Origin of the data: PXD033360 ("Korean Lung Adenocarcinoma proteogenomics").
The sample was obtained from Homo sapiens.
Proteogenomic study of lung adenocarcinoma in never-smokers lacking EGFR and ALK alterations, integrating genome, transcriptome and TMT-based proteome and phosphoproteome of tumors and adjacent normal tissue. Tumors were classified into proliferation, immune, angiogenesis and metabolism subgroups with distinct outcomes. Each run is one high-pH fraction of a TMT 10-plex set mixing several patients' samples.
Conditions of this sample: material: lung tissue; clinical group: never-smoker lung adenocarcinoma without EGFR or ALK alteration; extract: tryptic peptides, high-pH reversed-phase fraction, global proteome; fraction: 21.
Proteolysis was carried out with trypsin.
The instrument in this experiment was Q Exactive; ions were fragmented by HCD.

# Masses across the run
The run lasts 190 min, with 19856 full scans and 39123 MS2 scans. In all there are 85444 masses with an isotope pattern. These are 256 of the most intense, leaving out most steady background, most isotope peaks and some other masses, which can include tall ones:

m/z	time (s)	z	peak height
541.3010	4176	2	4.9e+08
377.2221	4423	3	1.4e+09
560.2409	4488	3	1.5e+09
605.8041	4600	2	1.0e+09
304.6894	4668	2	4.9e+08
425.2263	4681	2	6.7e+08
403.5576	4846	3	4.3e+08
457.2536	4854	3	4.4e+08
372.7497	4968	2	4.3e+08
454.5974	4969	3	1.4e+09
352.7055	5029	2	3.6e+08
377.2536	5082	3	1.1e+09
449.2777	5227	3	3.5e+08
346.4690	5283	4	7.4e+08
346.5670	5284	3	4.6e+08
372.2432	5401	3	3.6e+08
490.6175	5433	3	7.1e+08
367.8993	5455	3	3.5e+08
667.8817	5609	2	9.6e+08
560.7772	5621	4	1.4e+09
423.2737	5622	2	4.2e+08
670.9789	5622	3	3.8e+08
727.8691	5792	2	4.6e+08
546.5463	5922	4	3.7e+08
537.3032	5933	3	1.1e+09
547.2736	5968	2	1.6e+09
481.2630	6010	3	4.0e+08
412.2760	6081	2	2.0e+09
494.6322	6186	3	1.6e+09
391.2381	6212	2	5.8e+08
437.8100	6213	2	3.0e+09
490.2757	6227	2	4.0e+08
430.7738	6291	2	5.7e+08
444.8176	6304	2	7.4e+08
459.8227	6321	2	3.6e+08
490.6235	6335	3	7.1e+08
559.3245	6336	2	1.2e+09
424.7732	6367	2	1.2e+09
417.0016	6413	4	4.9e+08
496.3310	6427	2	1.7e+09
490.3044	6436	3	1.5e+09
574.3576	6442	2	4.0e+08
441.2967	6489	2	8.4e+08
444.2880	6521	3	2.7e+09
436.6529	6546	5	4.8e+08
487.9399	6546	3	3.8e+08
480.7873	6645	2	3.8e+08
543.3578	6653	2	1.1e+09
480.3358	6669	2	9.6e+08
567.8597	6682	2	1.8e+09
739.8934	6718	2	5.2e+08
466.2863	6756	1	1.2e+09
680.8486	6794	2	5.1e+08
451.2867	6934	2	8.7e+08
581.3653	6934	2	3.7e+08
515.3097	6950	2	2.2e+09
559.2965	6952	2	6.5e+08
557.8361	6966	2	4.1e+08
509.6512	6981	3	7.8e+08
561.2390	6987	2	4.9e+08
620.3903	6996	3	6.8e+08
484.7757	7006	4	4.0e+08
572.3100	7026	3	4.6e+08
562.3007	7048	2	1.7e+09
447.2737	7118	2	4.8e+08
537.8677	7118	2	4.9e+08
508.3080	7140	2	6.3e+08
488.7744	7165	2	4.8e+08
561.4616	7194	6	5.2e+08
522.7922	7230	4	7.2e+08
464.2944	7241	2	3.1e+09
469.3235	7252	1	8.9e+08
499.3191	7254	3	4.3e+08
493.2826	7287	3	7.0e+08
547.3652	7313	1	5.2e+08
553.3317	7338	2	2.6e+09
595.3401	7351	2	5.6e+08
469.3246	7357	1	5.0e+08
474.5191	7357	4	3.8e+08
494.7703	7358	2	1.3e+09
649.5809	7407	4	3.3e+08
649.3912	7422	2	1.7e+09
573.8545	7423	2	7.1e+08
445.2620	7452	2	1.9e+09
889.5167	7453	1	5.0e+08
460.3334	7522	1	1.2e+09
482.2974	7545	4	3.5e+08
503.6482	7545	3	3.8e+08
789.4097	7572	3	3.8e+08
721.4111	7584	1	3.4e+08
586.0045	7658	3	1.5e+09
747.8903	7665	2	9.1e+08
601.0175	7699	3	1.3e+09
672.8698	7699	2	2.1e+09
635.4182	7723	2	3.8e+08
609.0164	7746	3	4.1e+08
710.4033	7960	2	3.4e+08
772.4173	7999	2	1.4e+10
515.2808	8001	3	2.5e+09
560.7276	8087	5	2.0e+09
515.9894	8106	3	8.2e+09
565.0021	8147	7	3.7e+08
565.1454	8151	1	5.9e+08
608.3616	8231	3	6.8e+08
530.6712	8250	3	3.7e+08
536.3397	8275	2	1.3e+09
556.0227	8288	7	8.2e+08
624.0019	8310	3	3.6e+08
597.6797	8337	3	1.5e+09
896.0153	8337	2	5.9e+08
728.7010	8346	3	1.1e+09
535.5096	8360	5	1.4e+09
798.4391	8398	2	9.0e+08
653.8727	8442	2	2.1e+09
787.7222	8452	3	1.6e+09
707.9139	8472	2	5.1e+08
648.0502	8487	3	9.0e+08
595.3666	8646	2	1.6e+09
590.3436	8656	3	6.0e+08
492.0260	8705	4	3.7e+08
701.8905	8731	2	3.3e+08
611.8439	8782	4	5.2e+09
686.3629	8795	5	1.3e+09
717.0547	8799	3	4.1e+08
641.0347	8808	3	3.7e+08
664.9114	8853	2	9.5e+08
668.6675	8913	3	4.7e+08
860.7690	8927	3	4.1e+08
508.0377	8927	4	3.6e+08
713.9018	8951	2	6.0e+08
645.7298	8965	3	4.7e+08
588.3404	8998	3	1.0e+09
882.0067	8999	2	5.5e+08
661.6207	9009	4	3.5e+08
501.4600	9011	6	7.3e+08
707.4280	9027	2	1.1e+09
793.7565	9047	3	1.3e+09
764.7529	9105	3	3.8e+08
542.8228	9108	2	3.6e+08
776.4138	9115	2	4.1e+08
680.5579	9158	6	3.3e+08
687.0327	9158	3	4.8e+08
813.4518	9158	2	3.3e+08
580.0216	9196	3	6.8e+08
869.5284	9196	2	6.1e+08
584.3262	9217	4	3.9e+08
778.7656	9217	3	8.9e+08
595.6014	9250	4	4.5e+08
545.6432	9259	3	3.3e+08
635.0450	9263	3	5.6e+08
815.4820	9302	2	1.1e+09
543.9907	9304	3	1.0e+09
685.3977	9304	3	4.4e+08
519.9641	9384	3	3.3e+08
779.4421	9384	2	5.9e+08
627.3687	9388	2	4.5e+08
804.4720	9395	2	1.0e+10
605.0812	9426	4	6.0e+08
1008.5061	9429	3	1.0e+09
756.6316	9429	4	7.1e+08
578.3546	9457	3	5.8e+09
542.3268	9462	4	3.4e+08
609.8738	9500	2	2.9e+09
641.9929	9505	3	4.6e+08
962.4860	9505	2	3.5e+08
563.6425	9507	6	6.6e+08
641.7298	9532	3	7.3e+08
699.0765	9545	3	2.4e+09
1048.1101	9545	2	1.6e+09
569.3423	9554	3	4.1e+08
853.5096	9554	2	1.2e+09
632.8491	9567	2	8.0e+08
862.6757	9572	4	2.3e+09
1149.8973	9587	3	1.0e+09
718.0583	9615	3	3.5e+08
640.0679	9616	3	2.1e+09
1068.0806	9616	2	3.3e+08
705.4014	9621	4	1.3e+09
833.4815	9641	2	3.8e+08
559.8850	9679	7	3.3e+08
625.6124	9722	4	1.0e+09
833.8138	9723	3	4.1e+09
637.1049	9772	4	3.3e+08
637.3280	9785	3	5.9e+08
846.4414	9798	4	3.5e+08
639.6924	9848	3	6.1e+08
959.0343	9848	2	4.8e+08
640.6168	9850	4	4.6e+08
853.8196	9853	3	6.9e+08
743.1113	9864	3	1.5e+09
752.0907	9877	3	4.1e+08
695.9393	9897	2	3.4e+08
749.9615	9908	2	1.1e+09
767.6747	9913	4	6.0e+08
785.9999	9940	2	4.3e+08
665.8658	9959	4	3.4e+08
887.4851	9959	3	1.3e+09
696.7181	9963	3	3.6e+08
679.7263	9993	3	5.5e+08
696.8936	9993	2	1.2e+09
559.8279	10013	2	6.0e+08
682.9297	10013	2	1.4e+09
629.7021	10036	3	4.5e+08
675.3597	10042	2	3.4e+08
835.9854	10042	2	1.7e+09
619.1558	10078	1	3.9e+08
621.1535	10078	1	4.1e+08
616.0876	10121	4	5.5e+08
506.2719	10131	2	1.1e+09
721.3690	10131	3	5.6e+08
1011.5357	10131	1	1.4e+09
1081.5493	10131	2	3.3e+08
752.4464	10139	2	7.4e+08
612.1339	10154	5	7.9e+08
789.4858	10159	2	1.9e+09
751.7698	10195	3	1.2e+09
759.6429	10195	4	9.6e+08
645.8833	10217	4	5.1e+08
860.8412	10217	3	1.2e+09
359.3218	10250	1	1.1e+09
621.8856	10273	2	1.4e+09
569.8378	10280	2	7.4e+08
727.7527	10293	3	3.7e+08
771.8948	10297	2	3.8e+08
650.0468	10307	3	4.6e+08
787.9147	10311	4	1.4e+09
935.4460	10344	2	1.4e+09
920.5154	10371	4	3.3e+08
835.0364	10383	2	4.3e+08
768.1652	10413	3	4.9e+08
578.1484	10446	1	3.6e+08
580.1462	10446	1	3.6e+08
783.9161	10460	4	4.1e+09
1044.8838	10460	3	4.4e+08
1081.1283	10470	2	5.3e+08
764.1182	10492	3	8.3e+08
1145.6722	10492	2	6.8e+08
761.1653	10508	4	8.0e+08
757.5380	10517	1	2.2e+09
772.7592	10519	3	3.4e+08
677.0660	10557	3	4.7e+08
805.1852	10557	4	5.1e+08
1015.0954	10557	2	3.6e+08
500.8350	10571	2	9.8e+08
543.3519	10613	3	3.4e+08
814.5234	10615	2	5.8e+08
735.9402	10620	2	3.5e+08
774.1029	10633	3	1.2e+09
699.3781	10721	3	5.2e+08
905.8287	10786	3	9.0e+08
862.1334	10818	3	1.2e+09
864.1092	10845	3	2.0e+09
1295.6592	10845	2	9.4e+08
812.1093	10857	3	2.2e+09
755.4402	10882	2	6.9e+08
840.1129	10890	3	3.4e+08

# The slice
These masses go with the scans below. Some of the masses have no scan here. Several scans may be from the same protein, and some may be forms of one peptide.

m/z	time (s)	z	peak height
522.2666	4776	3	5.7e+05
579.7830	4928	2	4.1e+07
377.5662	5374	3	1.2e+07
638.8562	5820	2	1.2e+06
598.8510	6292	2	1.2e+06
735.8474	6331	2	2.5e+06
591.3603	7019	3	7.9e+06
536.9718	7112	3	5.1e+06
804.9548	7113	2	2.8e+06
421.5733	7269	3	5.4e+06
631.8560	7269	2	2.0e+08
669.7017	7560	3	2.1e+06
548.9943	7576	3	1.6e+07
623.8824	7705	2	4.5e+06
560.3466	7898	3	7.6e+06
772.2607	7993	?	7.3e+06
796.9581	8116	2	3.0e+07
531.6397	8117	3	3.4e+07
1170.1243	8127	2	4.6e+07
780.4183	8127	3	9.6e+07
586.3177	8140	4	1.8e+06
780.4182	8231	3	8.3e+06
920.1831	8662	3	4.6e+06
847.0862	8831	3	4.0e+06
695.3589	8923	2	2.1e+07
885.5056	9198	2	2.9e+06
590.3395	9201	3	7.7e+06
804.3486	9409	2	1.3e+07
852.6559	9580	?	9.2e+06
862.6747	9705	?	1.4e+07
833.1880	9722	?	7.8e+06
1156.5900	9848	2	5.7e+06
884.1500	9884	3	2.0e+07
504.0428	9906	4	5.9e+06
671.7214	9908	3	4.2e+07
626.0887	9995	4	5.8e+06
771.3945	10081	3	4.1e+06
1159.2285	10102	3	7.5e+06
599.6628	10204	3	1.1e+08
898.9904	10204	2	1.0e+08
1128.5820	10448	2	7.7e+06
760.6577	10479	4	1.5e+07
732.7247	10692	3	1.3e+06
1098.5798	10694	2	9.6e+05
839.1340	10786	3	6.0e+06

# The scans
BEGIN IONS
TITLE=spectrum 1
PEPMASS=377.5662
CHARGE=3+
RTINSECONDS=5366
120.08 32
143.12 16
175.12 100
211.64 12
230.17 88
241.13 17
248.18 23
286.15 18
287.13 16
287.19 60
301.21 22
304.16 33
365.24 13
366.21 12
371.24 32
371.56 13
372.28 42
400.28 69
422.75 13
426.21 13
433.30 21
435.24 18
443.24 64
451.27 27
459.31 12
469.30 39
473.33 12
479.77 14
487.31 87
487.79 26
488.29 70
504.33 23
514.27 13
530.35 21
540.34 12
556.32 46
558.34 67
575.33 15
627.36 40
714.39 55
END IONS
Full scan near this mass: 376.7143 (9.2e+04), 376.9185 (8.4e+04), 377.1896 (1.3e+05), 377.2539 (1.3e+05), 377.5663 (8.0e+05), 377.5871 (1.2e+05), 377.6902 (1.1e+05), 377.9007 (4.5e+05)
Likeliest peptide: [TMT6plex]-GLSAIRER (99%)
Annotation:
175.12 → y1
304.16 → y2
366.21 → y6++
422.75 → y7++
287.19 → b1
400.28 → b2
487.31 → b3
558.34 → b4
286.15 → y2-H2O
287.13 → y2-NH3
443.24 → y3-NH3
556.32 → y4-NH3
627.36 → y5-NH3
714.39 → y6-NH3
469.30 → b3-H2O
540.34 → b4-H2O
372.28 → a2
459.31 → a3
530.35 → a4
371.56 → p-H2O+++
230.17 → whole tag

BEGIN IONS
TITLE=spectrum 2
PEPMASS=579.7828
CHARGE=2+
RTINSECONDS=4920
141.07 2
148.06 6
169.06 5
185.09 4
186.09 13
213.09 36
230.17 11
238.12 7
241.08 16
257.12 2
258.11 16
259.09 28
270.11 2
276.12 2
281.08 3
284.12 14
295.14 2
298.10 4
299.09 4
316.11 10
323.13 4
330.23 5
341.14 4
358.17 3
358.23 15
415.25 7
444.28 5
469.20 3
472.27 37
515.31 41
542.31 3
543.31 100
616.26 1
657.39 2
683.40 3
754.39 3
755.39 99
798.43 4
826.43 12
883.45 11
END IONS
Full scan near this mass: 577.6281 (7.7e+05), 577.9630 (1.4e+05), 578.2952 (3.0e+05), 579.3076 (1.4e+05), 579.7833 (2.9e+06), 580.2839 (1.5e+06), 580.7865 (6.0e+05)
Likeliest peptide: [TMT6plex]-QGGAPDAGQE (99%)
Annotation:
148.06 → y1
276.12 → y2
616.26 → y6
358.23 → b1
415.25 → b2
472.27 → b3
543.31 → b4
755.39 → b6
826.43 → b7
883.45 → b8
258.11 → y2-H2O
259.09 → y2-NH3
316.11 → y3-NH3
330.23 → a1
444.28 → a3
515.31 → a4
798.43 → a7
185.09 → int(PD-CO)
186.09 → int(GQ)
213.09 → int(PD)
257.12 → int(AGQ)
284.12 → int(APD)
341.14 → int(GAPD)
469.20 → int(PDAGQ)
230.17 → whole tag

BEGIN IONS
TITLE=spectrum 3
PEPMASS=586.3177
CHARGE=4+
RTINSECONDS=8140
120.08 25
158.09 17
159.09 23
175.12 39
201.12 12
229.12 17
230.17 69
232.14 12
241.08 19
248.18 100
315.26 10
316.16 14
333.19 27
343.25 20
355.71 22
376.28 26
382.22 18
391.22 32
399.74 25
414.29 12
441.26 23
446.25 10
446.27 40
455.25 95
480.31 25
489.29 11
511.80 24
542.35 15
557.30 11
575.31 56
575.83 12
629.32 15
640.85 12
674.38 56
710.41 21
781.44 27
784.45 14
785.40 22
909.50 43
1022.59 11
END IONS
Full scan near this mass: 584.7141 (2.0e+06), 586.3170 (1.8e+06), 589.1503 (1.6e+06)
Likeliest peptide: [TMT6plex]-LHTEAQIQEEGTVVELTGR isolated at M+3 (99%)
Annotation:
175.12 → y1
232.14 → y2
333.19 → y3
446.27 → y4
575.31 → y5
674.38 → y6
343.25 → b1
480.31 → b2
710.41 → b4
355.71 → b4++
781.44 → b5
391.22 → b5++
909.50 → b6
455.25 → b6++
1022.59 → b7
511.80 → b7++
575.83 → b8++
158.09 → y1-NH3
316.16 → y3-NH3
557.30 → y5-H2O
382.22 → b5-H2O++
446.25 → b6-H2O++
315.26 → a1
201.12 → int(TV)
229.12 → int(VE)
230.17 → whole tag

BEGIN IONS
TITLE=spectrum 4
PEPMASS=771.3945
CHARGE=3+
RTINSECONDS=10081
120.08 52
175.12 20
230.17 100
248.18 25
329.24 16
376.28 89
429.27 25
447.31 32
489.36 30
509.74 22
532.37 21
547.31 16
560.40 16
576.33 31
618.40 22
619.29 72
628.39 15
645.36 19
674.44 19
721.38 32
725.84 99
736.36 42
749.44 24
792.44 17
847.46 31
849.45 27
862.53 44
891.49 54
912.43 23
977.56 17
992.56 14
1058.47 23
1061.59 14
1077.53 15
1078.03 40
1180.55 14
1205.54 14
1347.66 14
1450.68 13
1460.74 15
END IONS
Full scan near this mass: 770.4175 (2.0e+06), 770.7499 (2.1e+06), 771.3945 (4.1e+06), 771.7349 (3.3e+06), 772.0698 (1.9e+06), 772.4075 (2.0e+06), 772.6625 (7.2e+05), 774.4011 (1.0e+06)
Likeliest peptide: [TMT6plex]-AGAFC[Carbamidomethyl]LSEDAGLGISSTASLR (90%)
Annotation:
175.12 → y1
721.38 → y7
891.49 → y9
1061.59 → y11
429.27 → b3
576.33 → b4
736.36 → b5
849.45 → b6
1180.55 → b9
120.08 → Imm-F
230.17 → whole tag

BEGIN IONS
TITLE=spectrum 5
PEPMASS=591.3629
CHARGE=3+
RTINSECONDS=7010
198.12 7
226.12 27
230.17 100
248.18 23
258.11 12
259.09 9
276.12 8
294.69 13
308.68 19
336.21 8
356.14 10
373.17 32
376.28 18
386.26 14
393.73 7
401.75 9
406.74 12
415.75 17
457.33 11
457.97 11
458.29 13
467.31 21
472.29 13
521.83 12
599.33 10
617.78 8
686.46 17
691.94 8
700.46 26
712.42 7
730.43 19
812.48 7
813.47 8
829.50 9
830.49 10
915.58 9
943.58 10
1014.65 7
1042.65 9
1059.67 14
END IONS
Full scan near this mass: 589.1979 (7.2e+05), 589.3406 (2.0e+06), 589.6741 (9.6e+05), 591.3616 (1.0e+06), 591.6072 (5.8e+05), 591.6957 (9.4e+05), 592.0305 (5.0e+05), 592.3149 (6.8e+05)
Likeliest peptide: [TMT6plex]-RTEITIVK[TMT6plex]PQE (99%)
Annotation:
276.12 → y2
373.17 → y3
730.43 → y4
829.50 → y5
308.68 → b3++
830.49 → b5
415.75 → b5++
943.58 → b6
472.29 → b6++
1042.65 → b7
521.83 → b7++
700.46 → b8++
258.11 → y2-H2O
259.09 → y2-NH3
356.14 → y3-NH3
599.33 → b3-NH3
712.42 → b4-NH3
812.48 → b5-H2O
813.47 → b5-NH3
406.74 → b5-H2O++
691.94 → b8-NH3++
915.58 → a6
1014.65 → a7
198.12 → int(PQ-CO)
226.12 → int(PQ)
457.33 → int(VK[TMT6plex])
230.17 → whole tag

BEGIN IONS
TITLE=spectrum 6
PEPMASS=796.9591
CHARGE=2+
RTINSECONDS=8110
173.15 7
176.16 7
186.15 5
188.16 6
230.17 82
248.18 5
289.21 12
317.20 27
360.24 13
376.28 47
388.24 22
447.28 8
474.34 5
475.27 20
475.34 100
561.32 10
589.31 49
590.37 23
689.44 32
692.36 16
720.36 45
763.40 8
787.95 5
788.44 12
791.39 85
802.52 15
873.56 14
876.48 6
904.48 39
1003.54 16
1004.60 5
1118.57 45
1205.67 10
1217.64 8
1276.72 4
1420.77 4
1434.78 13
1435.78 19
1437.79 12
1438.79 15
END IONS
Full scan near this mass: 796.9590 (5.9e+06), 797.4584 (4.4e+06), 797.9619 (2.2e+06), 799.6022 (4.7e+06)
Likeliest peptide: [TMT6plex]-SASNMAIVDVK[TMT6plex] (99%)
Annotation:
376.28 → y1
475.34 → y2
590.37 → y3
689.44 → y4
802.52 → y5
873.56 → y6
1004.60 → y7
1205.67 → y9
1276.72 → y10
317.20 → b1
388.24 → b2
475.27 → b3
589.31 → b4
720.36 → b5
791.39 → b6
904.48 → b7
1003.54 → b8
1118.57 → b9
1217.64 → b10
289.21 → a1
360.24 → a2
447.28 → a3
561.32 → a4
692.36 → a5
763.40 → a6
876.48 → a7
787.95 → p-H2O++
788.44 → p-NH3++
230.17 → whole tag

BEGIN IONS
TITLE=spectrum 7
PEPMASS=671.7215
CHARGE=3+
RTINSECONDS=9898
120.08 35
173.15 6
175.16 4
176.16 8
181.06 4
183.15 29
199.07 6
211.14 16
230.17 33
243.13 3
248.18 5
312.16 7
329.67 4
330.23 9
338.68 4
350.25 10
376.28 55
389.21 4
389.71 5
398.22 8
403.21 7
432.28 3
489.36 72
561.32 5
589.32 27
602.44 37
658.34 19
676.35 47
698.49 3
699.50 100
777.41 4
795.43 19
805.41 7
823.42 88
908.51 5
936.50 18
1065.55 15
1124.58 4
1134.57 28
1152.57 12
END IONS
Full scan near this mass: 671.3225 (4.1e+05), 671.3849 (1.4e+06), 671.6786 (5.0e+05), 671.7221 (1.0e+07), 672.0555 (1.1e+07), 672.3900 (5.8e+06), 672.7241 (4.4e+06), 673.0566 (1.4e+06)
Likeliest peptide: [TMT6plex]-ALM[Oxidation]DETMK[TMT6plex]ELK[TMT6plex] isolated at M+1 (99%)
Annotation:
376.28 → y1
489.36 → y2
561.32 → b3
676.35 → b4
805.41 → b5
658.34 → b4-H2O
230.17 → whole tag

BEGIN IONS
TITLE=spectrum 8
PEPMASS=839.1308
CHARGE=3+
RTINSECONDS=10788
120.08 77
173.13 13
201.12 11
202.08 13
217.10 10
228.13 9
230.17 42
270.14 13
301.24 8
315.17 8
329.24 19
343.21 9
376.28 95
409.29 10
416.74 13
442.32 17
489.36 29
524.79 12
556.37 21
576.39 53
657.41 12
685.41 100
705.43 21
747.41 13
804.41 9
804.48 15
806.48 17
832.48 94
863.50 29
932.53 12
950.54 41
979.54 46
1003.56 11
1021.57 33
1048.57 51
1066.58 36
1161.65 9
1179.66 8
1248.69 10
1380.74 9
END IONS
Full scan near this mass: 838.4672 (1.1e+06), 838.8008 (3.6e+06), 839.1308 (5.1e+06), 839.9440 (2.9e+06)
Likeliest peptide: [TMT6plex]-VLNEFFSLSNLASGTESIK[TMT6plex] isolated at M+1 (98%)
Annotation:
376.28 → y1
489.36 → y2
576.39 → y3
705.43 → y4
806.48 → y5
863.50 → y6
950.54 → y7
1021.57 → y8
1248.69 → y10
329.24 → b1
442.32 → b2
556.37 → b3
685.41 → b4
832.48 → b5
979.54 → b6
1066.58 → b7
1179.66 → b8
1380.74 → b10
932.53 → y7-H2O
1003.56 → y8-H2O
1048.57 → b7-H2O
1161.65 → b8-H2O
301.24 → a1
657.41 → a4
804.48 → a5
173.13 → int(SL-CO)
201.12 → int(SL)
202.08 → int(SN)
228.13 → int(LN)
315.17 → int(LSN)
120.08 → Imm-F
230.17 → whole tag

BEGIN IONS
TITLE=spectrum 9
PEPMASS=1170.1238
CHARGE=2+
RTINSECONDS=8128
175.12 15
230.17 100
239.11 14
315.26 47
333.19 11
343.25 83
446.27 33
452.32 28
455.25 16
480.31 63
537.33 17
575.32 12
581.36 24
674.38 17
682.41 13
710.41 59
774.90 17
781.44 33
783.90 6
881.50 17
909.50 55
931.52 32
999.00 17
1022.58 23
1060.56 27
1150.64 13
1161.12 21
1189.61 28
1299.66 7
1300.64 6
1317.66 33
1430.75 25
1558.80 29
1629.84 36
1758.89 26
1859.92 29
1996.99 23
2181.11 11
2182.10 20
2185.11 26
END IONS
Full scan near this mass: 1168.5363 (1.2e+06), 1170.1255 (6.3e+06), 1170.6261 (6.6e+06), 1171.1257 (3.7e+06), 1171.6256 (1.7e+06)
Likeliest peptide: [TMT6plex]-LHTEAQIQEEGTVVELTGR (99%)
Annotation:
175.12 → y1
333.19 → y3
446.27 → y4
575.32 → y5
674.38 → y6
931.52 → y9
1060.56 → y10
1189.61 → y11
1317.66 → y12
1430.75 → y13
1558.80 → y14
1629.84 → y15
1758.89 → y16
1859.92 → y17
1996.99 → y18
999.00 → y18++
343.25 → b1
480.31 → b2
581.36 → b3
710.41 → b4
781.44 → b5
909.50 → b6
1022.58 → b7
1150.64 → b8
783.90 → b12++
1299.66 → y12-H2O
1300.64 → y12-NH3
774.90 → b12-H2O++
315.26 → a1
452.32 → a2
682.41 → a4
881.50 → a6
1161.12 → p-H2O++
239.11 → int(HT)
230.17 → whole tag

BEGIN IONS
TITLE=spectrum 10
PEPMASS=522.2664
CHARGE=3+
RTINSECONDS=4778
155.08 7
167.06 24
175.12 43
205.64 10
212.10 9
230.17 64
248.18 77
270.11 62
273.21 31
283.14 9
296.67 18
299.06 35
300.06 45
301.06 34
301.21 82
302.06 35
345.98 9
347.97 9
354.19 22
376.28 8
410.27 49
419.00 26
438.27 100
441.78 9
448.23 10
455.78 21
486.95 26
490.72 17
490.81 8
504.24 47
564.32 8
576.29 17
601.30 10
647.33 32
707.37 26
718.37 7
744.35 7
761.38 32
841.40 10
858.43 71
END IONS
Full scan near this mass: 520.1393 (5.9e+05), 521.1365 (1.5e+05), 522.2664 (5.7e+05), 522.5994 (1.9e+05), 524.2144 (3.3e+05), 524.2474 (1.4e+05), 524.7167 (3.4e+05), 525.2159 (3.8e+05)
Likeliest peptide: [TMT6plex]-AHPGDPNAQC[Carbamidomethyl]LR (99%)
Annotation:
175.12 → y1
448.23 → y3
576.29 → y4
647.33 → y5
761.38 → y6
858.43 → y7
301.21 → b1
438.27 → b2
296.67 → b4++
707.37 → b5
354.19 → b5++
744.35 → y6-NH3
841.40 → y7-NH3
273.21 → a1
410.27 → a2
155.08 → int(PG)
212.10 → int(PN)
270.11 → int(PGD)
283.14 → int(PNA)
230.17 → whole tag

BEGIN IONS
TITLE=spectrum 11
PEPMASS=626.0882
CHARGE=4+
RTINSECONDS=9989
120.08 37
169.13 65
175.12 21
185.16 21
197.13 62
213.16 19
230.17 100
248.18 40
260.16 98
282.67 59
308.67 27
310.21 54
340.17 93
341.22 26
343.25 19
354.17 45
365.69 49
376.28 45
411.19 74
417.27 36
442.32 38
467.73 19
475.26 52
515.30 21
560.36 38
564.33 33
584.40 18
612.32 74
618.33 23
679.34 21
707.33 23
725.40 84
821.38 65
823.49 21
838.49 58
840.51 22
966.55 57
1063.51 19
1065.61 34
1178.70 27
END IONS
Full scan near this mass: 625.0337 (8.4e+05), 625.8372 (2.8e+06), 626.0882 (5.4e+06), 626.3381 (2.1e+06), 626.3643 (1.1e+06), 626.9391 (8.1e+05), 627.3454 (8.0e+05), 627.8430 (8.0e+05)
Likeliest peptide: [TMT6plex]-SM[Oxidation]FC[Carbamidomethyl]NLEPVLVQLIHSVNR (90%)
Annotation:
175.12 → y1
475.26 → y4
612.32 → y5
725.40 → y6
838.49 → y7
966.55 → y8
1065.61 → y9
1178.70 → y10
707.33 → b4-CH4SO
821.38 → b5-CH4SO
1063.51 → b7-CH4SO
310.21 → int(PVL)
341.22 → int(LVQ)
120.08 → Imm-F
230.17 → whole tag

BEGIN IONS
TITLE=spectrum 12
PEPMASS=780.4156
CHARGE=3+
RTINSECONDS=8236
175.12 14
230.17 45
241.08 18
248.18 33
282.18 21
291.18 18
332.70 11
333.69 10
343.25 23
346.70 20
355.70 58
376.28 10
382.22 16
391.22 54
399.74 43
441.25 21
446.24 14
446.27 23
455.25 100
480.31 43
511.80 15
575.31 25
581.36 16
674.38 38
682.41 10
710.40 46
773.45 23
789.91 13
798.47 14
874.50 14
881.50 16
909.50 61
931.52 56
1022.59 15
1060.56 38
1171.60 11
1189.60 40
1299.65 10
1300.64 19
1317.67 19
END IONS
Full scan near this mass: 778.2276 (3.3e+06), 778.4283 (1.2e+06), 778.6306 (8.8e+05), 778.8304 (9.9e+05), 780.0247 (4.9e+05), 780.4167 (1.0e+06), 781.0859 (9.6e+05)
The same neutral mass as scan 9, at another charge, but 2 min later. Recurring here: that scan's y1, y4, y5, y6, y9, y10, y11 and y12.
Likeliest peptide: [TMT6plex]-LHTEAQIQEEGTVVELTGR (99%)
Annotation:
175.12 → y1
446.27 → y4
575.31 → y5
674.38 → y6
773.45 → y7
874.50 → y8
931.52 → y9
1060.56 → y10
1189.60 → y11
1317.67 → y12
343.25 → b1
480.31 → b2
581.36 → b3
291.18 → b3++
710.40 → b4
355.70 → b4++
391.22 → b5++
909.50 → b6
455.25 → b6++
1022.59 → b7
511.80 → b7++
1171.60 → y11-H2O
1299.65 → y12-H2O
1300.64 → y12-NH3
282.18 → b3-H2O++
346.70 → b4-H2O++
382.22 → b5-H2O++
446.24 → b6-H2O++
682.41 → a4
230.17 → whole tag

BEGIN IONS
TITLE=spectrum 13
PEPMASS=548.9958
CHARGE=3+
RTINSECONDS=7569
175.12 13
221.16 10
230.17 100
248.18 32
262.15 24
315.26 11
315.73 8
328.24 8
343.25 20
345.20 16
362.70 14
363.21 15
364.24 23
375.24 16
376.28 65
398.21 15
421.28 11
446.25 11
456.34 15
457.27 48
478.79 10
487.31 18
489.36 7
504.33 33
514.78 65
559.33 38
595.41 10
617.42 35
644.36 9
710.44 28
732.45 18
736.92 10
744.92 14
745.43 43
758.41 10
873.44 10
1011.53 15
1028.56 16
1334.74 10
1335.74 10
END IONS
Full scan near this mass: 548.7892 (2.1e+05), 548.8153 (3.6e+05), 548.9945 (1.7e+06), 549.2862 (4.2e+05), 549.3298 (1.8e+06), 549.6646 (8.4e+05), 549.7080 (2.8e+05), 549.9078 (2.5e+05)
Likeliest peptide: [TMT6plex]-LLRDADDLQK[TMT6plex] (99%)
Annotation:
376.28 → y1
504.33 → y2
617.42 → y3
732.45 → y4
343.25 → b1
456.34 → b2
364.24 → b4++
457.27 → b6++
1028.56 → b7
514.78 → b7++
487.31 → y2-NH3
595.41 → b3-NH3
710.44 → b4-NH3
1011.53 → b7-NH3
315.26 → a1
230.17 → whole tag

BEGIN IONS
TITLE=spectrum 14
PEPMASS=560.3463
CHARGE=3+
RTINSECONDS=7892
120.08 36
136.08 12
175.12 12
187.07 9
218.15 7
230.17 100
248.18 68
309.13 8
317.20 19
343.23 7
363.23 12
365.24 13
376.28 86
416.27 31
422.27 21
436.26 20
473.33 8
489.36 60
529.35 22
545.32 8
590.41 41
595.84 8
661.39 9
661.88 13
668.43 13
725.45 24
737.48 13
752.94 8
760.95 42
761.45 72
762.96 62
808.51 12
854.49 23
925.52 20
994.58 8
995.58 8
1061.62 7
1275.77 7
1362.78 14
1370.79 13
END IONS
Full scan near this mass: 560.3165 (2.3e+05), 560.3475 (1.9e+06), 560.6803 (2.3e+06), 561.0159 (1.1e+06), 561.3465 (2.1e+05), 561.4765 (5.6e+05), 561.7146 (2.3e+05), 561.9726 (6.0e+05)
Likeliest peptide: [TMT6plex]-SVIRGEAFTLK[TMT6plex] (99%)
Annotation:
376.28 → y1
489.36 → y2
590.41 → y3
737.48 → y4
808.51 → y5
994.58 → y7
317.20 → b1
416.27 → b2
529.35 → b3
343.23 → b4++
436.26 → b6++
545.32 → b8++
595.84 → b9++
668.43 → b4-NH3
725.45 → b5-NH3
363.23 → b5-NH3++
854.49 → b6-NH3
925.52 → b7-NH3
187.07 → int(GE)
120.08 → Imm-F
230.17 → whole tag
995.58 → y7 isotope

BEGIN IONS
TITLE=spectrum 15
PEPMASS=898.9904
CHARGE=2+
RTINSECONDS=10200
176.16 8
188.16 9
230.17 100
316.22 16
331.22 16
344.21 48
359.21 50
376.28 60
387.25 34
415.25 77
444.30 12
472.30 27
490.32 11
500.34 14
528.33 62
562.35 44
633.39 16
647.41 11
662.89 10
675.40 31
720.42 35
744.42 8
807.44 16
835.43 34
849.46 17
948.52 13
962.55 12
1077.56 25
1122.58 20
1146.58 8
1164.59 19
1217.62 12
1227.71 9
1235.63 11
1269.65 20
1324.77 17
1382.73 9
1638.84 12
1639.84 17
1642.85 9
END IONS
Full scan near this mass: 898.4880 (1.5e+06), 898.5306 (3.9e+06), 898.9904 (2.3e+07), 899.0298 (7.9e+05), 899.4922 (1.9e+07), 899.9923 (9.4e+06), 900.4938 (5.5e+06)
Likeliest peptide: [TMT6plex]-NALFC[Carbamidomethyl]LESAWK[TMT6plex] (99%)
Annotation:
376.28 → y1
562.35 → y2
633.39 → y3
720.42 → y4
849.46 → y5
962.55 → y6
1122.58 → y7
1269.65 → y8
1382.73 → y9
344.21 → b1
415.25 → b2
528.33 → b3
675.40 → b4
835.43 → b5
948.52 → b6
1077.56 → b7
1164.59 → b8
1235.63 → b9
1146.58 → b8-H2O
1217.62 → b9-H2O
316.22 → a1
387.25 → a2
500.34 → a3
647.41 → a4
807.44 → a5
230.17 → whole tag

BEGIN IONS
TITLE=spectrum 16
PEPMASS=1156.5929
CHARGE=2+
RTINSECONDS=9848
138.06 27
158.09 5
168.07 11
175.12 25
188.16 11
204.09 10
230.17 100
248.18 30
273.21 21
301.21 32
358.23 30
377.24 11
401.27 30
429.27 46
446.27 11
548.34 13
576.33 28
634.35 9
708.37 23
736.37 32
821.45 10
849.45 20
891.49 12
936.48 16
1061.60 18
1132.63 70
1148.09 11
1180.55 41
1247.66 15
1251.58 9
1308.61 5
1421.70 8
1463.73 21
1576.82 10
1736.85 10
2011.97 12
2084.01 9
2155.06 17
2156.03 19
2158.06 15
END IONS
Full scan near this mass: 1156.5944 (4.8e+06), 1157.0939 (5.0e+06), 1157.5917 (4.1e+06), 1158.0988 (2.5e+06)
The same neutral mass as scan 4, at another charge, but 4 min earlier. The peaks in common include that scan's b3, b4, b5, b6, b9, y1, y9 and y11.
Likeliest peptide: [TMT6plex]-AGAFC[Carbamidomethyl]LSEDAGLGISSTASLR (99%)
Annotation:
175.12 → y1
446.27 → y4
634.35 → y6
891.49 → y9
1061.60 → y11
1132.63 → y12
1247.66 → y13
1463.73 → y15
1576.82 → y16
1736.85 → y17
2011.97 → y20
301.21 → b1
358.23 → b2
429.27 → b3
576.33 → b4
736.37 → b5
849.45 → b6
936.48 → b7
1180.55 → b9
1251.58 → b10
1308.61 → b11
1421.70 → b12
158.09 → y1-NH3
273.21 → a1
401.27 → a3
548.34 → a4
708.37 → a5
821.45 → a6
1148.09 → p-NH3++
230.17 → whole tag

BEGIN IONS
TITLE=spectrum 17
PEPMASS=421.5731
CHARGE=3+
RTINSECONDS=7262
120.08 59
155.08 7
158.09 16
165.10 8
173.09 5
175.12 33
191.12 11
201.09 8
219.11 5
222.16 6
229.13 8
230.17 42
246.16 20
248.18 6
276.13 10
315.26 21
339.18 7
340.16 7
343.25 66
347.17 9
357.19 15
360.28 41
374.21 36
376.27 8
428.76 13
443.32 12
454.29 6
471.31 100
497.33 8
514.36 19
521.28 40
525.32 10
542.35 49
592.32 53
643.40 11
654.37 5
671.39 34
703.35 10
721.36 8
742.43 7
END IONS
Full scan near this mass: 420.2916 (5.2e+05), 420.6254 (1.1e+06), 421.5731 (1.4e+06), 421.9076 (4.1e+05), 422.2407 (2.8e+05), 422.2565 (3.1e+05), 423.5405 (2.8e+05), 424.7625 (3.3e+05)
Likeliest peptide: [TMT6plex]-LQAEAFQAR (99%)
Annotation:
175.12 → y1
246.16 → y2
374.21 → y3
521.28 → y4
592.32 → y5
721.36 → y6
343.25 → b1
471.31 → b2
542.35 → b3
671.39 → b4
742.43 → b5
158.09 → y1-NH3
229.13 → y2-NH3
357.19 → y3-NH3
703.35 → y6-H2O
454.29 → b2-NH3
525.32 → b3-NH3
654.37 → b4-NH3
315.26 → a1
443.32 → a2
514.36 → a3
643.40 → a4
173.09 → int(AE-CO)
191.12 → int(AF-CO)
201.09 → int(AE)
219.11 → int(AF)
276.13 → int(FQ)
347.17 → int(AFQ)
120.08 → Imm-F
230.17 → whole tag

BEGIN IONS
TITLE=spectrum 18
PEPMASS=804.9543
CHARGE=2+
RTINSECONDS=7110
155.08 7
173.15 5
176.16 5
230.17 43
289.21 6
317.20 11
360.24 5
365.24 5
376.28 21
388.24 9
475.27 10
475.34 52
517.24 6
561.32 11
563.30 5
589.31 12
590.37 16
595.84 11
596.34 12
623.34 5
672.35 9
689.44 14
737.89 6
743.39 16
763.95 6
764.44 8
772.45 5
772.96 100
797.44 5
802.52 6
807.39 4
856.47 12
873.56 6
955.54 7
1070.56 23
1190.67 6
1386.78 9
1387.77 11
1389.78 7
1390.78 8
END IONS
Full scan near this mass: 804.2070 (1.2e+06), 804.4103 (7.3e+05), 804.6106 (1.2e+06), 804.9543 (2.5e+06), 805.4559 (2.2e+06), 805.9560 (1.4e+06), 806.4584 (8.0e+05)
Against scan 6, the neutral mass is about 15.99 Da heavier. The peaks in common include scan 6's b3, b4, y1, y2, y3, y4, y5 and y6. Shifted by that mass: that scan's b6 to 807.39.
Likeliest peptide: [TMT6plex]-SASNM[Oxidation]AIVDVK[TMT6plex] (99%)
Annotation:
376.28 → y1
475.34 → y2
590.37 → y3
689.44 → y4
802.52 → y5
873.56 → y6
317.20 → b1
388.24 → b2
475.27 → b3
589.31 → b4
807.39 → b6
672.35 → b5-CH4SO
743.39 → b6-CH4SO
856.47 → b7-CH4SO
955.54 → b8-CH4SO
1070.56 → b9-CH4SO
289.21 → a1
360.24 → a2
561.32 → a4
772.96 → p-CH4SO++
230.17 → whole tag

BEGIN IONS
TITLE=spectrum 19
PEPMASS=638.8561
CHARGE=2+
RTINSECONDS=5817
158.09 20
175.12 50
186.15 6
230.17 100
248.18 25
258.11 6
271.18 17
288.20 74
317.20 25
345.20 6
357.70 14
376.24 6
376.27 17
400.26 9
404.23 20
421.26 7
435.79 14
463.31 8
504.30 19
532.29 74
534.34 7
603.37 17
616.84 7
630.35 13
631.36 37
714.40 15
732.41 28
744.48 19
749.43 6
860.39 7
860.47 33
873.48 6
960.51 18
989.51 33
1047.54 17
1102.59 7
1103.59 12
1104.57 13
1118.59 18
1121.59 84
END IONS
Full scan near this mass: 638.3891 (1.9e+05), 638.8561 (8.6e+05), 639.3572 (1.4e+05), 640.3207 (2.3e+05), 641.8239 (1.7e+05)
Likeliest peptide: [TMT6plex]-SSQVTQELR (99%)
Annotation:
175.12 → y1
288.20 → y2
873.48 → y7
960.51 → y8
317.20 → b1
404.23 → b2
532.29 → b3
631.36 → b4
732.41 → b5
860.47 → b6
989.51 → b7
1102.59 → b8
158.09 → y1-NH3
271.18 → y2-NH3
714.40 → b5-H2O
376.24 → a2
504.30 → a3
603.37 → a4
258.11 → int(QE)
230.17 → whole tag

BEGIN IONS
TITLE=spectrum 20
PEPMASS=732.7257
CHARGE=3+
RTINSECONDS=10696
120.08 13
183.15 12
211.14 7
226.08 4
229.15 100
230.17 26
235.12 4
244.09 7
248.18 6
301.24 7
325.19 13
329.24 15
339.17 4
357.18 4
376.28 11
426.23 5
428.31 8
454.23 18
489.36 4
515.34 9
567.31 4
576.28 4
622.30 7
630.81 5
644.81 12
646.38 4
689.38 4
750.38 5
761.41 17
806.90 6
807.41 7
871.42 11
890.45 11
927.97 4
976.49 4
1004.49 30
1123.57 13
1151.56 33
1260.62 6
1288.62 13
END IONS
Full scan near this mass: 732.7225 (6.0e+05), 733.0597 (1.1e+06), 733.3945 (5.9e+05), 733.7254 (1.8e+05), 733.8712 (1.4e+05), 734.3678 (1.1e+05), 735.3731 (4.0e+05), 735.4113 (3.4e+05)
Likeliest peptide: [TMT6plex]-VVSMDENFHPLNELIPL (99%)
Annotation:
229.15 → y2
329.24 → b1
428.31 → b2
515.34 → b3
646.38 → b4
761.41 → b5
890.45 → b6
1004.49 → b7
1151.56 → b8
1288.62 → b9
644.81 → b9++
806.90 → b12++
871.42 → b13++
927.97 → b14++
211.14 → y2-H2O
301.24 → a1
976.49 → a7
1123.57 → a8
1260.62 → a9
226.08 → int(EN-H2O)
235.12 → int(HP)
244.09 → int(EN)
325.19 → int(PLN)
339.17 → int(LNE-H2O)
357.18 → int(LNE)
454.23 → int(PLNE)
567.31 → int(PLNEL)
120.08 → Imm-F
230.17 → whole tag
807.41 → b12++ isotope

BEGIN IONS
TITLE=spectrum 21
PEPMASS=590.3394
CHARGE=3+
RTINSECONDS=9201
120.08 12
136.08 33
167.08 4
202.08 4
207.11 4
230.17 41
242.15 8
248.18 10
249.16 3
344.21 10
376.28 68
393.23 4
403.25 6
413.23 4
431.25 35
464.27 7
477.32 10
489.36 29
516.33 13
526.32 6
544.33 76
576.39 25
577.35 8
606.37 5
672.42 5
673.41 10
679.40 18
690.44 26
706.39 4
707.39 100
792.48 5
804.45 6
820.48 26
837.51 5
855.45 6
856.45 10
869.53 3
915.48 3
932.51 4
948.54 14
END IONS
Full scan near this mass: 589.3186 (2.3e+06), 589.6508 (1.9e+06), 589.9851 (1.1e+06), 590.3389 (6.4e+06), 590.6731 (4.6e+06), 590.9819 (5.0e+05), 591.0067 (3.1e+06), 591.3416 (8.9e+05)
Likeliest peptide: [TMT6plex]-NSLYLQMNSLK[TMT6plex] (99%)
Annotation:
376.28 → y1
489.36 → y2
576.39 → y3
690.44 → y4
344.21 → b1
431.25 → b2
544.33 → b3
707.39 → b4
820.48 → b5
948.54 → b6
672.42 → y4-H2O
673.41 → y4-NH3
804.45 → y5-NH3
932.51 → y6-NH3
413.23 → b2-H2O
526.32 → b3-H2O
403.25 → a2
516.33 → a3
679.40 → a4
792.48 → a5
202.08 → int(NS)
242.15 → int(LQ)
136.08 → Imm-Y
230.17 → whole tag

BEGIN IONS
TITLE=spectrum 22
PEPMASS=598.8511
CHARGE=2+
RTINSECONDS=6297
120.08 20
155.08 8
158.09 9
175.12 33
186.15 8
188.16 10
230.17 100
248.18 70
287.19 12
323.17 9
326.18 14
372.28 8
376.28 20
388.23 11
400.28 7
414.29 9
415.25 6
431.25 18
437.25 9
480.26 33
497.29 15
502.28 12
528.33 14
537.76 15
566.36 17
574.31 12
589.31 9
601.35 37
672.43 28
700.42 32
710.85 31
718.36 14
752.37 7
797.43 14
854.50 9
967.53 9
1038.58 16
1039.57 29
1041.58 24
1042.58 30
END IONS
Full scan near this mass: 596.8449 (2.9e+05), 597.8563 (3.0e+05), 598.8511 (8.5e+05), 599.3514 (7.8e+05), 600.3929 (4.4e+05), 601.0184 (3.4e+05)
Likeliest peptide: [TMT6plex]-GLSGGVPGPAR (99%)
Annotation:
175.12 → y1
497.29 → y5
797.43 → y9
287.19 → b1
400.28 → b2
601.35 → b5
700.42 → b6
854.50 → b8
158.09 → y1-NH3
326.18 → y3-NH3
480.26 → y5-NH3
372.28 → a2
672.43 → a6
323.17 → int(PGPA)
230.17 → whole tag

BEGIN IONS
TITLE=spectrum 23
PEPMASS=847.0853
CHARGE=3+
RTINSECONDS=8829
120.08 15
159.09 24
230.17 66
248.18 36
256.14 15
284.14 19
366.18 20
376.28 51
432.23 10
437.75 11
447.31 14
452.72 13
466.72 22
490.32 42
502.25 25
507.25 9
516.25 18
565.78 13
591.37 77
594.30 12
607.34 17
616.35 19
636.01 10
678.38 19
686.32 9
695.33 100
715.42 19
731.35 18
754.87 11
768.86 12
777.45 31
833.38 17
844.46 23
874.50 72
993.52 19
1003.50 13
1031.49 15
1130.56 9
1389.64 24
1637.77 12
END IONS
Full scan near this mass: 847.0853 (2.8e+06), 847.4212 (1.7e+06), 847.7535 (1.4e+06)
Likeliest peptide: [TMT6plex]-DRDDNSVVGSDFEPWTNK[TMT6plex] (99%)
Annotation:
376.28 → y1
490.32 → y2
591.37 → y3
777.45 → y4
874.50 → y5
437.75 → y5++
731.35 → b4
366.18 → b4++
466.72 → b6++
1031.49 → b7
516.25 → b7++
1130.56 → b8
565.78 → b8++
594.30 → b9++
1389.64 → b11
695.33 → b11++
768.86 → b12++
833.38 → b13++
507.25 → b7-H2O++
686.32 → b11-H2O++
1003.50 → a7
256.14 → int(PW-CO)
284.14 → int(PW)
120.08 → Imm-F
159.09 → Imm-W
230.17 → whole tag

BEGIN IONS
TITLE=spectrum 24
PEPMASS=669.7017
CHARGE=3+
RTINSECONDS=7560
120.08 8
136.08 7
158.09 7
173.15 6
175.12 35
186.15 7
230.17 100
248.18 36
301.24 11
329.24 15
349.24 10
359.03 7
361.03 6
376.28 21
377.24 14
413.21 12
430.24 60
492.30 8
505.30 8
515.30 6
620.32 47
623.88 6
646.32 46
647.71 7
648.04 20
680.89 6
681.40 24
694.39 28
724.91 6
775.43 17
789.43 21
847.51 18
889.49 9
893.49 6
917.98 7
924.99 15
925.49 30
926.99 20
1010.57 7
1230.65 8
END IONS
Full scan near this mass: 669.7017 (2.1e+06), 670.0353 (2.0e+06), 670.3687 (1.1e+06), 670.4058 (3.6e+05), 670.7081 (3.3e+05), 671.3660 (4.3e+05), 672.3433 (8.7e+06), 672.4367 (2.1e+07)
Likeliest peptide: [TMT6plex]-FQDLGVK[TMT6plex]N[Deamidated]SEPSAR (99%)
Annotation:
175.12 → y1
430.24 → y4
646.32 → y6
694.39 → y11++
377.24 → b1
505.30 → b2
620.32 → b3
889.49 → b6
623.88 → b7++
681.40 → b8++
724.91 → b9++
789.43 → b10++
158.09 → y1-NH3
413.21 → y4-NH3
349.24 → a1
120.08 → Imm-F
230.17 → whole tag

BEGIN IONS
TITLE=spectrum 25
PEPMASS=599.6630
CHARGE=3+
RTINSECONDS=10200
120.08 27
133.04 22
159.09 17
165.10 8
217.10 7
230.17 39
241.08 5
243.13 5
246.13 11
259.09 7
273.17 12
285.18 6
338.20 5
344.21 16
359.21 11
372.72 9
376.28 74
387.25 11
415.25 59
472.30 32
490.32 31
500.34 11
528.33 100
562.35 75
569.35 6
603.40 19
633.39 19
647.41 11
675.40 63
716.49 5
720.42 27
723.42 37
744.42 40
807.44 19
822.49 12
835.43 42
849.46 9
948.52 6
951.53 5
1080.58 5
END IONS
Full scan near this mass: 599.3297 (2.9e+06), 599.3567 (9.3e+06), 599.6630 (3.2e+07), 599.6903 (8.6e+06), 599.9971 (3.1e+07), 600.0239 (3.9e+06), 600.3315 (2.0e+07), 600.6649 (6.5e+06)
Same neutral mass as scan 15, in a different charge state and at about the same time. The peaks in common include that scan's b4, b5, b6, y1, y2, y3, y4 and y5.
Likeliest peptide: [TMT6plex]-NALFC[Carbamidomethyl]LESAWK[TMT6plex] (99%)
Annotation:
376.28 → y1
562.35 → y2
633.39 → y3
720.42 → y4
849.46 → y5
344.21 → b1
415.25 → b2
528.33 → b3
675.40 → b4
835.43 → b5
948.52 → b6
273.17 → y2-NH3++
387.25 → a2
500.34 → a3
647.41 → a4
807.44 → a5
243.13 → int(LE)
120.08 → Imm-F
133.04 → Imm-C(cam)
159.09 → Imm-W
230.17 → whole tag
Another precursor seems to contribute: [TMT6plex]-ELPPGVEELLNK[TMT6plex] (3+, m/z 599.36): b2 472.30, y2 490.32, b3 569.35, y3 603.40, y4 716.49, b5 723.42, b6 822.49, b7 951.53, b8 1080.58

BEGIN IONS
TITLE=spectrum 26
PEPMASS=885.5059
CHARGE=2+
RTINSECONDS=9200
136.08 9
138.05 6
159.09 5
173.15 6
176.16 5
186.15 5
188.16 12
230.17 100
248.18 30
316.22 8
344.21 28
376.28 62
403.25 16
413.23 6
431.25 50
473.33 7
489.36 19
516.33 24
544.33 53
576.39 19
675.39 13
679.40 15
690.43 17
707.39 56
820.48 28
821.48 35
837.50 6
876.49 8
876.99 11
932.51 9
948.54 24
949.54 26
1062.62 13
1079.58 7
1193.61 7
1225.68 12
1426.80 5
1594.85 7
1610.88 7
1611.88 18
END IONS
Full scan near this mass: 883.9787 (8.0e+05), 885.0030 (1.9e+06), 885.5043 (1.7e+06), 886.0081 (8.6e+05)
Likeliest peptide: [TMT6plex]-NSLYLQMNSLK[TMT6plex] isolated at M+1 (99%)
Annotation:
376.28 → y1
489.36 → y2
576.39 → y3
690.43 → y4
821.48 → y5
949.54 → y6
1062.62 → y7
1225.68 → y8
344.21 → b1
431.25 → b2
544.33 → b3
707.39 → b4
820.48 → b5
948.54 → b6
1079.58 → b7
1193.61 → b8
932.51 → y6-NH3
413.23 → b2-H2O
316.22 → a1
403.25 → a2
516.33 → a3
679.40 → a4
876.49 → p-NH3++
136.08 → Imm-Y
230.17 → whole tag
876.99 → p-NH3++ isotope

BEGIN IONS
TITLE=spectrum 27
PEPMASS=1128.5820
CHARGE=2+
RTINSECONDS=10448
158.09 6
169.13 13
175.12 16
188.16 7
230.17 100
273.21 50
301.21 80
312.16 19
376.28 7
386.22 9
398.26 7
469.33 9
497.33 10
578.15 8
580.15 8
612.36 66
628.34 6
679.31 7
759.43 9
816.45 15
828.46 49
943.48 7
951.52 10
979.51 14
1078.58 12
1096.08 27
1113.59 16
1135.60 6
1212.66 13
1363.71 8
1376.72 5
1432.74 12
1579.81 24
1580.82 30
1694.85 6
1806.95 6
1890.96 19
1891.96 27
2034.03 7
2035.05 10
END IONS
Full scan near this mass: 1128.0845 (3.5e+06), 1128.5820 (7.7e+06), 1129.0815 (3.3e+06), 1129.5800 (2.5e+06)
Likeliest peptide: [TMT6plex]-APVDFGYVGIDSILEQM[Oxidation]R isolated at M+1 (98%)
Annotation:
175.12 → y1
301.21 → b1
398.26 → b2
497.33 → b3
612.36 → b4
759.43 → b5
816.45 → b6
979.51 → b7
1078.58 → b8
1135.60 → b9
1363.71 → b11
158.09 → y1-NH3
386.22 → y3-CH4SO
628.34 → y5-CH4SO
828.46 → y7-CH4SO
943.48 → y8-CH4SO
1113.59 → y10-CH4SO
1212.66 → y11-CH4SO
1579.81 → y14-CH4SO
1694.85 → y15-CH4SO
1890.96 → y17-CH4SO
1432.74 → b12-H2O
273.21 → a1
469.33 → a3
951.52 → a7
1096.08 → p-CH4SO++
312.16 → int(PVD)
679.31 → int(PVDFGY)
230.17 → whole tag
1580.82 → y14-CH4SO isotope
1891.96 → y17-CH4SO isotope

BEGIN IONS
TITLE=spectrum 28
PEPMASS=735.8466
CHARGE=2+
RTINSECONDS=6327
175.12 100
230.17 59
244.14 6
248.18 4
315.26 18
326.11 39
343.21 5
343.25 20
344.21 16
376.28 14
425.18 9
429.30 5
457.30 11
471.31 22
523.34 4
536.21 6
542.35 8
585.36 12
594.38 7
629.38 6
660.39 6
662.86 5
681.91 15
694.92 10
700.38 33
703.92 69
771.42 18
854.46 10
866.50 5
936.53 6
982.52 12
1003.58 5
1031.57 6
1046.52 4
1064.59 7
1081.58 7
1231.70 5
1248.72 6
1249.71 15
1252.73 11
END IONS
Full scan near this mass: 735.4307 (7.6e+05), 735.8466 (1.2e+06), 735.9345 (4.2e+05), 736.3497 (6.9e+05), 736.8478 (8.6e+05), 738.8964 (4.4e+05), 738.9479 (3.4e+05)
Likeliest peptide: [TMT6plex]-NLQDAM[Oxidation]QVC[Trioxidation]R (90%)
Annotation:
175.12 → y1
326.11 → y2
425.18 → y3
344.21 → b1
457.30 → b2
585.36 → b3
700.38 → b4
771.42 → b5
1046.52 → b7
536.21 → y4-NH3
854.46 → b6-CH4SO
982.52 → b7-CH4SO
1081.58 → b8-CH4SO
429.30 → a2
230.17 → whole tag

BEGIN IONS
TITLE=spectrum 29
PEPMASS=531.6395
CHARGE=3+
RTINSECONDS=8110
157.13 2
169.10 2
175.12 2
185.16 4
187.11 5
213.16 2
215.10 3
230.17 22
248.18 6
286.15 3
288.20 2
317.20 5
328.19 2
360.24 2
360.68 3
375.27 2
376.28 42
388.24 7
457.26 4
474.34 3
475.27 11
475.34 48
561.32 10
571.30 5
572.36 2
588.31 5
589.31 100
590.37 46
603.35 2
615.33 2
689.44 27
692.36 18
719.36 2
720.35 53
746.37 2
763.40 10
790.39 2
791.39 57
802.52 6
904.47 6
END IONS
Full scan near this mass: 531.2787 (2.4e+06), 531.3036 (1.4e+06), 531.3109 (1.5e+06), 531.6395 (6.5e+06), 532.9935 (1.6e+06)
Same neutral mass as scan 6, in a different charge state and at about the same time. Recurring here: scan 6's b5, b6, b7, y1, y2, y3, y4 and y5.
Likeliest peptide: [TMT6plex]-SASNMAIVDVK[TMT6plex] (99%)
Annotation:
376.28 → y1
475.34 → y2
590.37 → y3
689.44 → y4
802.52 → y5
603.35 → y9++
317.20 → b1
388.24 → b2
475.27 → b3
589.31 → b4
720.35 → b5
791.39 → b6
904.47 → b7
572.36 → y3-H2O
457.26 → b3-H2O
571.30 → b4-H2O
360.24 → a2
561.32 → a4
692.36 → a5
763.40 → a6
185.16 → int(IV-CO)
187.11 → int(VD-CO)
213.16 → int(IV)
215.10 → int(VD)
328.19 → int(IVD)
230.17 → whole tag

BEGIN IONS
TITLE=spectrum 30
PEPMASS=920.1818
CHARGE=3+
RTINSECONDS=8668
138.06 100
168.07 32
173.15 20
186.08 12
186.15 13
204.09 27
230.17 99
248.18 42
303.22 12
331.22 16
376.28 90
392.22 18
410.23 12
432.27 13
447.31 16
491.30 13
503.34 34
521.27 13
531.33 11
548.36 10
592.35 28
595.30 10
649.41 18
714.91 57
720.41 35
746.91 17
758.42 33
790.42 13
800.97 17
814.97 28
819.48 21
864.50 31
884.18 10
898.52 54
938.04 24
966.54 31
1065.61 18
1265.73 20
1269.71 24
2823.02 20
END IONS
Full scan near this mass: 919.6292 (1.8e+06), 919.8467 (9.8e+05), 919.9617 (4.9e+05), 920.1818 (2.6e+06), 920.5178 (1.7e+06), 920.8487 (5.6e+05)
Likeliest peptide: [TMT6plex]-TTVM[Oxidation]VK[TMT6plex]NEDSLVFVQTDK[TMT6plex] isolated at M+1 (99%)
Annotation:
376.28 → y1
491.30 → y2
592.35 → y3
720.41 → y4
819.48 → y5
966.54 → y6
1065.61 → y7
1265.73 → y9
331.22 → b1
432.27 → b2
531.33 → b3
746.91 → b9++
790.42 → b10++
303.22 → a1
503.34 → a3
898.52 → p-CH4SO+++
230.17 → whole tag

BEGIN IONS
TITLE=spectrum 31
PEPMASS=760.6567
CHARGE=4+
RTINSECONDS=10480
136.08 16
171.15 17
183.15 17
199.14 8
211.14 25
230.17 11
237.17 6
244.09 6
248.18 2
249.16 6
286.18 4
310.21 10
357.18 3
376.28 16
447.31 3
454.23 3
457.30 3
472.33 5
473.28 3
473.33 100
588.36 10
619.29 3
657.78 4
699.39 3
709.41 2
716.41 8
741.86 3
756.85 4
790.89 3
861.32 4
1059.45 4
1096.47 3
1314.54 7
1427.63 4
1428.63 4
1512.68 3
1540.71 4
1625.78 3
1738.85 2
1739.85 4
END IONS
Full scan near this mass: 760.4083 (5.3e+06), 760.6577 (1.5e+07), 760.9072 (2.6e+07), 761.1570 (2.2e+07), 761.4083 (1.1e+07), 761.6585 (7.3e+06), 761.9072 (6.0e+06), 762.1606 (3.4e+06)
Likeliest peptide: VVSMDENFHPLNELIPLVYIQDPK[TMT6plex] (90%)
Annotation:
376.28 → y1
473.33 → y2
237.17 → y2++
588.36 → y3
716.41 → y4
199.14 → b2
286.18 → b3
1059.45 → b9
1512.68 → b13
756.85 → b13++
1625.78 → b14
1738.85 → b15
699.39 → y4-NH3
171.15 → a2
183.15 → int(PL-CO)
211.14 → int(PL)
244.09 → int(EN)
310.21 → int(PLV)
357.18 → int(LNE)
454.23 → int(PLNE)
473.28 → int(PLVY)
136.08 → Imm-Y
230.17 → whole tag
1739.85 → b15 isotope

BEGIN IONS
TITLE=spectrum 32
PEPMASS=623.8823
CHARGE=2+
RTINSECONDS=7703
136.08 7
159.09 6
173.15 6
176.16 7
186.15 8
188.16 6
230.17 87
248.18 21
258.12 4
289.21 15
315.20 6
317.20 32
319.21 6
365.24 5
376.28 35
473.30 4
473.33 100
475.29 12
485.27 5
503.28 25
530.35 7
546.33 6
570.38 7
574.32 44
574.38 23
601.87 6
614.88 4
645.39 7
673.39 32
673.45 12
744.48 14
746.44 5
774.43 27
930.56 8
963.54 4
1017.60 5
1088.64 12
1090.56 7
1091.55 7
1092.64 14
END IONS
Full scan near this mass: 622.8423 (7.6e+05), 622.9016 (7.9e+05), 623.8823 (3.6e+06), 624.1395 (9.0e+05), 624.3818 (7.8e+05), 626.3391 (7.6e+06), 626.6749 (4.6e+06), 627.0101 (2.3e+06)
Likeliest peptide: [TMT6plex]-SWAVTPK[TMT6plex] (99%)
Annotation:
376.28 → y1
473.33 → y2
574.38 → y3
673.45 → y4
744.48 → y5
930.56 → y6
317.20 → b1
503.28 → b2
574.32 → b3
673.39 → b4
774.43 → b5
485.27 → b2-H2O
289.21 → a1
475.29 → a2
546.33 → a3
645.39 → a4
746.44 → a5
614.88 → p-H2O++
258.12 → int(WA)
159.09 → Imm-W
230.17 → whole tag

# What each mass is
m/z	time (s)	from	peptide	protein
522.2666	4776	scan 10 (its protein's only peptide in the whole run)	[TMT6plex]-AHPGDPNAQC[Carbamidomethyl]LR	DCAF15 (rests on one peptide)
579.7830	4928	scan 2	[TMT6plex]-QGGAPDAGQE	CCT3
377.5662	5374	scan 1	[TMT6plex]-GLSAIRER	APOE
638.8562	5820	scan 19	[TMT6plex]-SSQVTQELR	APOE
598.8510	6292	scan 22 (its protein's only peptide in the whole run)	[TMT6plex]-GLSGGVPGPAR	ADGRA2 (rests on one peptide)
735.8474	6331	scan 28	[TMT6plex]-NLQDAM[Oxidation]QVC[Trioxidation]R	CCT3
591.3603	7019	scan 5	[TMT6plex]-RTEITIVK[TMT6plex]PQE	SEPTIN9
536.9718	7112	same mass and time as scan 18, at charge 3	[TMT6plex]-SASNM[Oxidation]AIVDVK[TMT6plex]	A2M
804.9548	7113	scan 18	[TMT6plex]-SASNM[Oxidation]AIVDVK[TMT6plex]	A2M
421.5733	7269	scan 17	[TMT6plex]-LQAEAFQAR	APOE
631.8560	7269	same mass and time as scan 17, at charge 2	[TMT6plex]-LQAEAFQAR	APOE
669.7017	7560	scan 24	[TMT6plex]-FQDLGVK[TMT6plex]N[Deamidated]SEPSAR	SEPTIN9
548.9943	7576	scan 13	[TMT6plex]-LLRDADDLQK[TMT6plex]	APOE
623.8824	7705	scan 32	[TMT6plex]-SWAVTPK[TMT6plex]	A2M (or a close relative)
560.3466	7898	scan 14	[TMT6plex]-SVIRGEAFTLK[TMT6plex]	A2M
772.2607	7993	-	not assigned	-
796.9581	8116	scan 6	[TMT6plex]-SASNMAIVDVK[TMT6plex]	A2M
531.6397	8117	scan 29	[TMT6plex]-SASNMAIVDVK[TMT6plex]	A2M
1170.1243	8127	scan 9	[TMT6plex]-LHTEAQIQEEGTVVELTGR	A2M
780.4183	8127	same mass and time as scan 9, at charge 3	[TMT6plex]-LHTEAQIQEEGTVVELTGR	A2M
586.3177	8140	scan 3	[TMT6plex]-LHTEAQIQEEGTVVELTGR isolated at M+3	A2M
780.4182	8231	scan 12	[TMT6plex]-LHTEAQIQEEGTVVELTGR	A2M
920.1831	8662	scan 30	[TMT6plex]-TTVM[Oxidation]VK[TMT6plex]NEDSLVFVQTDK[TMT6plex] isolated at M+1	A2M
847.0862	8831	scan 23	[TMT6plex]-DRDDNSVVGSDFEPWTNK[TMT6plex]	VPS35L
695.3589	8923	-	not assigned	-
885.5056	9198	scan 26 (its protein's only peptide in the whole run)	[TMT6plex]-NSLYLQMNSLK[TMT6plex] isolated at M+1	IGHV3-72 (rests on one peptide)
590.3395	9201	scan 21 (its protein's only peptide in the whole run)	[TMT6plex]-NSLYLQMNSLK[TMT6plex]	IGHV3-72 (rests on one peptide)
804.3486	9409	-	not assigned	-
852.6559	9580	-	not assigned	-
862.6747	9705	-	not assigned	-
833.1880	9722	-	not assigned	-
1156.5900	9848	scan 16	[TMT6plex]-AGAFC[Carbamidomethyl]LSEDAGLGISSTASLR	A2M (or a close relative)
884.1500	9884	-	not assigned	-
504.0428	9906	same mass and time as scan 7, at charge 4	[TMT6plex]-ALM[Oxidation]DETMK[TMT6plex]ELK[TMT6plex] isolated at M+1	APOE
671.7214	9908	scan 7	[TMT6plex]-ALM[Oxidation]DETMK[TMT6plex]ELK[TMT6plex] isolated at M+1	APOE
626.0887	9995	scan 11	[TMT6plex]-SM[Oxidation]FC[Carbamidomethyl]NLEPVLVQLIHSVNR	VPS35L
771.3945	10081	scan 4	[TMT6plex]-AGAFC[Carbamidomethyl]LSEDAGLGISSTASLR	A2M (or a close relative)
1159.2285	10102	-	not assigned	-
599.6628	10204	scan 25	[TMT6plex]-NALFC[Carbamidomethyl]LESAWK[TMT6plex]	A2M
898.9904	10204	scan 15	[TMT6plex]-NALFC[Carbamidomethyl]LESAWK[TMT6plex]	A2M
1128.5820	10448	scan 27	[TMT6plex]-APVDFGYVGIDSILEQM[Oxidation]R isolated at M+1	SEPTIN9
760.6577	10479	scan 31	VVSMDENFHPLNELIPLVYIQDPK[TMT6plex]	A2M
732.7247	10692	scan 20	[TMT6plex]-VVSMDENFHPLNELIPL	A2M
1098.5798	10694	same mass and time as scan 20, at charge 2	[TMT6plex]-VVSMDENFHPLNELIPL	A2M
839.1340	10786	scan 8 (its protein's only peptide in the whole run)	[TMT6plex]-VLNEFFSLSNLASGTESIK[TMT6plex] isolated at M+1	CRYBG3 (rests on one peptide)

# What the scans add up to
- Scans 1, 7, 13, 17 and 19: 5 peptides of Apolipoprotein E (APOE, P02649). These scans cover residues 71-90, 166-175, 191-198 and 270-278 of its 317 residues.
- Scans 2 and 28: 2 peptides of T-complex protein 1 subunit gamma (CCT3, P49368). These scans cover residues 390-399 and 536-545 of its 545 residues.
- Scans 3, 4, 6, 9, 12, 14, 15, 16, 18, 20, 25, 29, 30, 31 and 32: 9 peptides of Alpha-2-macroglobulin (A2M, P01023). These scans cover residues 118-135, 148-171, 320-338, 767-787, 801-811, 857-863, 1123-1133 and 1374-1384 of its 1474 residues. 2 of the peptides could also come from a close relative.
- Scans 5, 24 and 27: 3 peptides of Septin-9 (SEPTIN9, Q9UHD8). These scans cover residues 63-76, 149-159 and 272-289 of its 586 residues.
- Scans 11 and 23: 2 peptides of VPS35 endosomal protein-sorting factor-like (VPS35L, Q7Z3J2). These scans cover residues 103-120 and 662-680 of its 963 residues.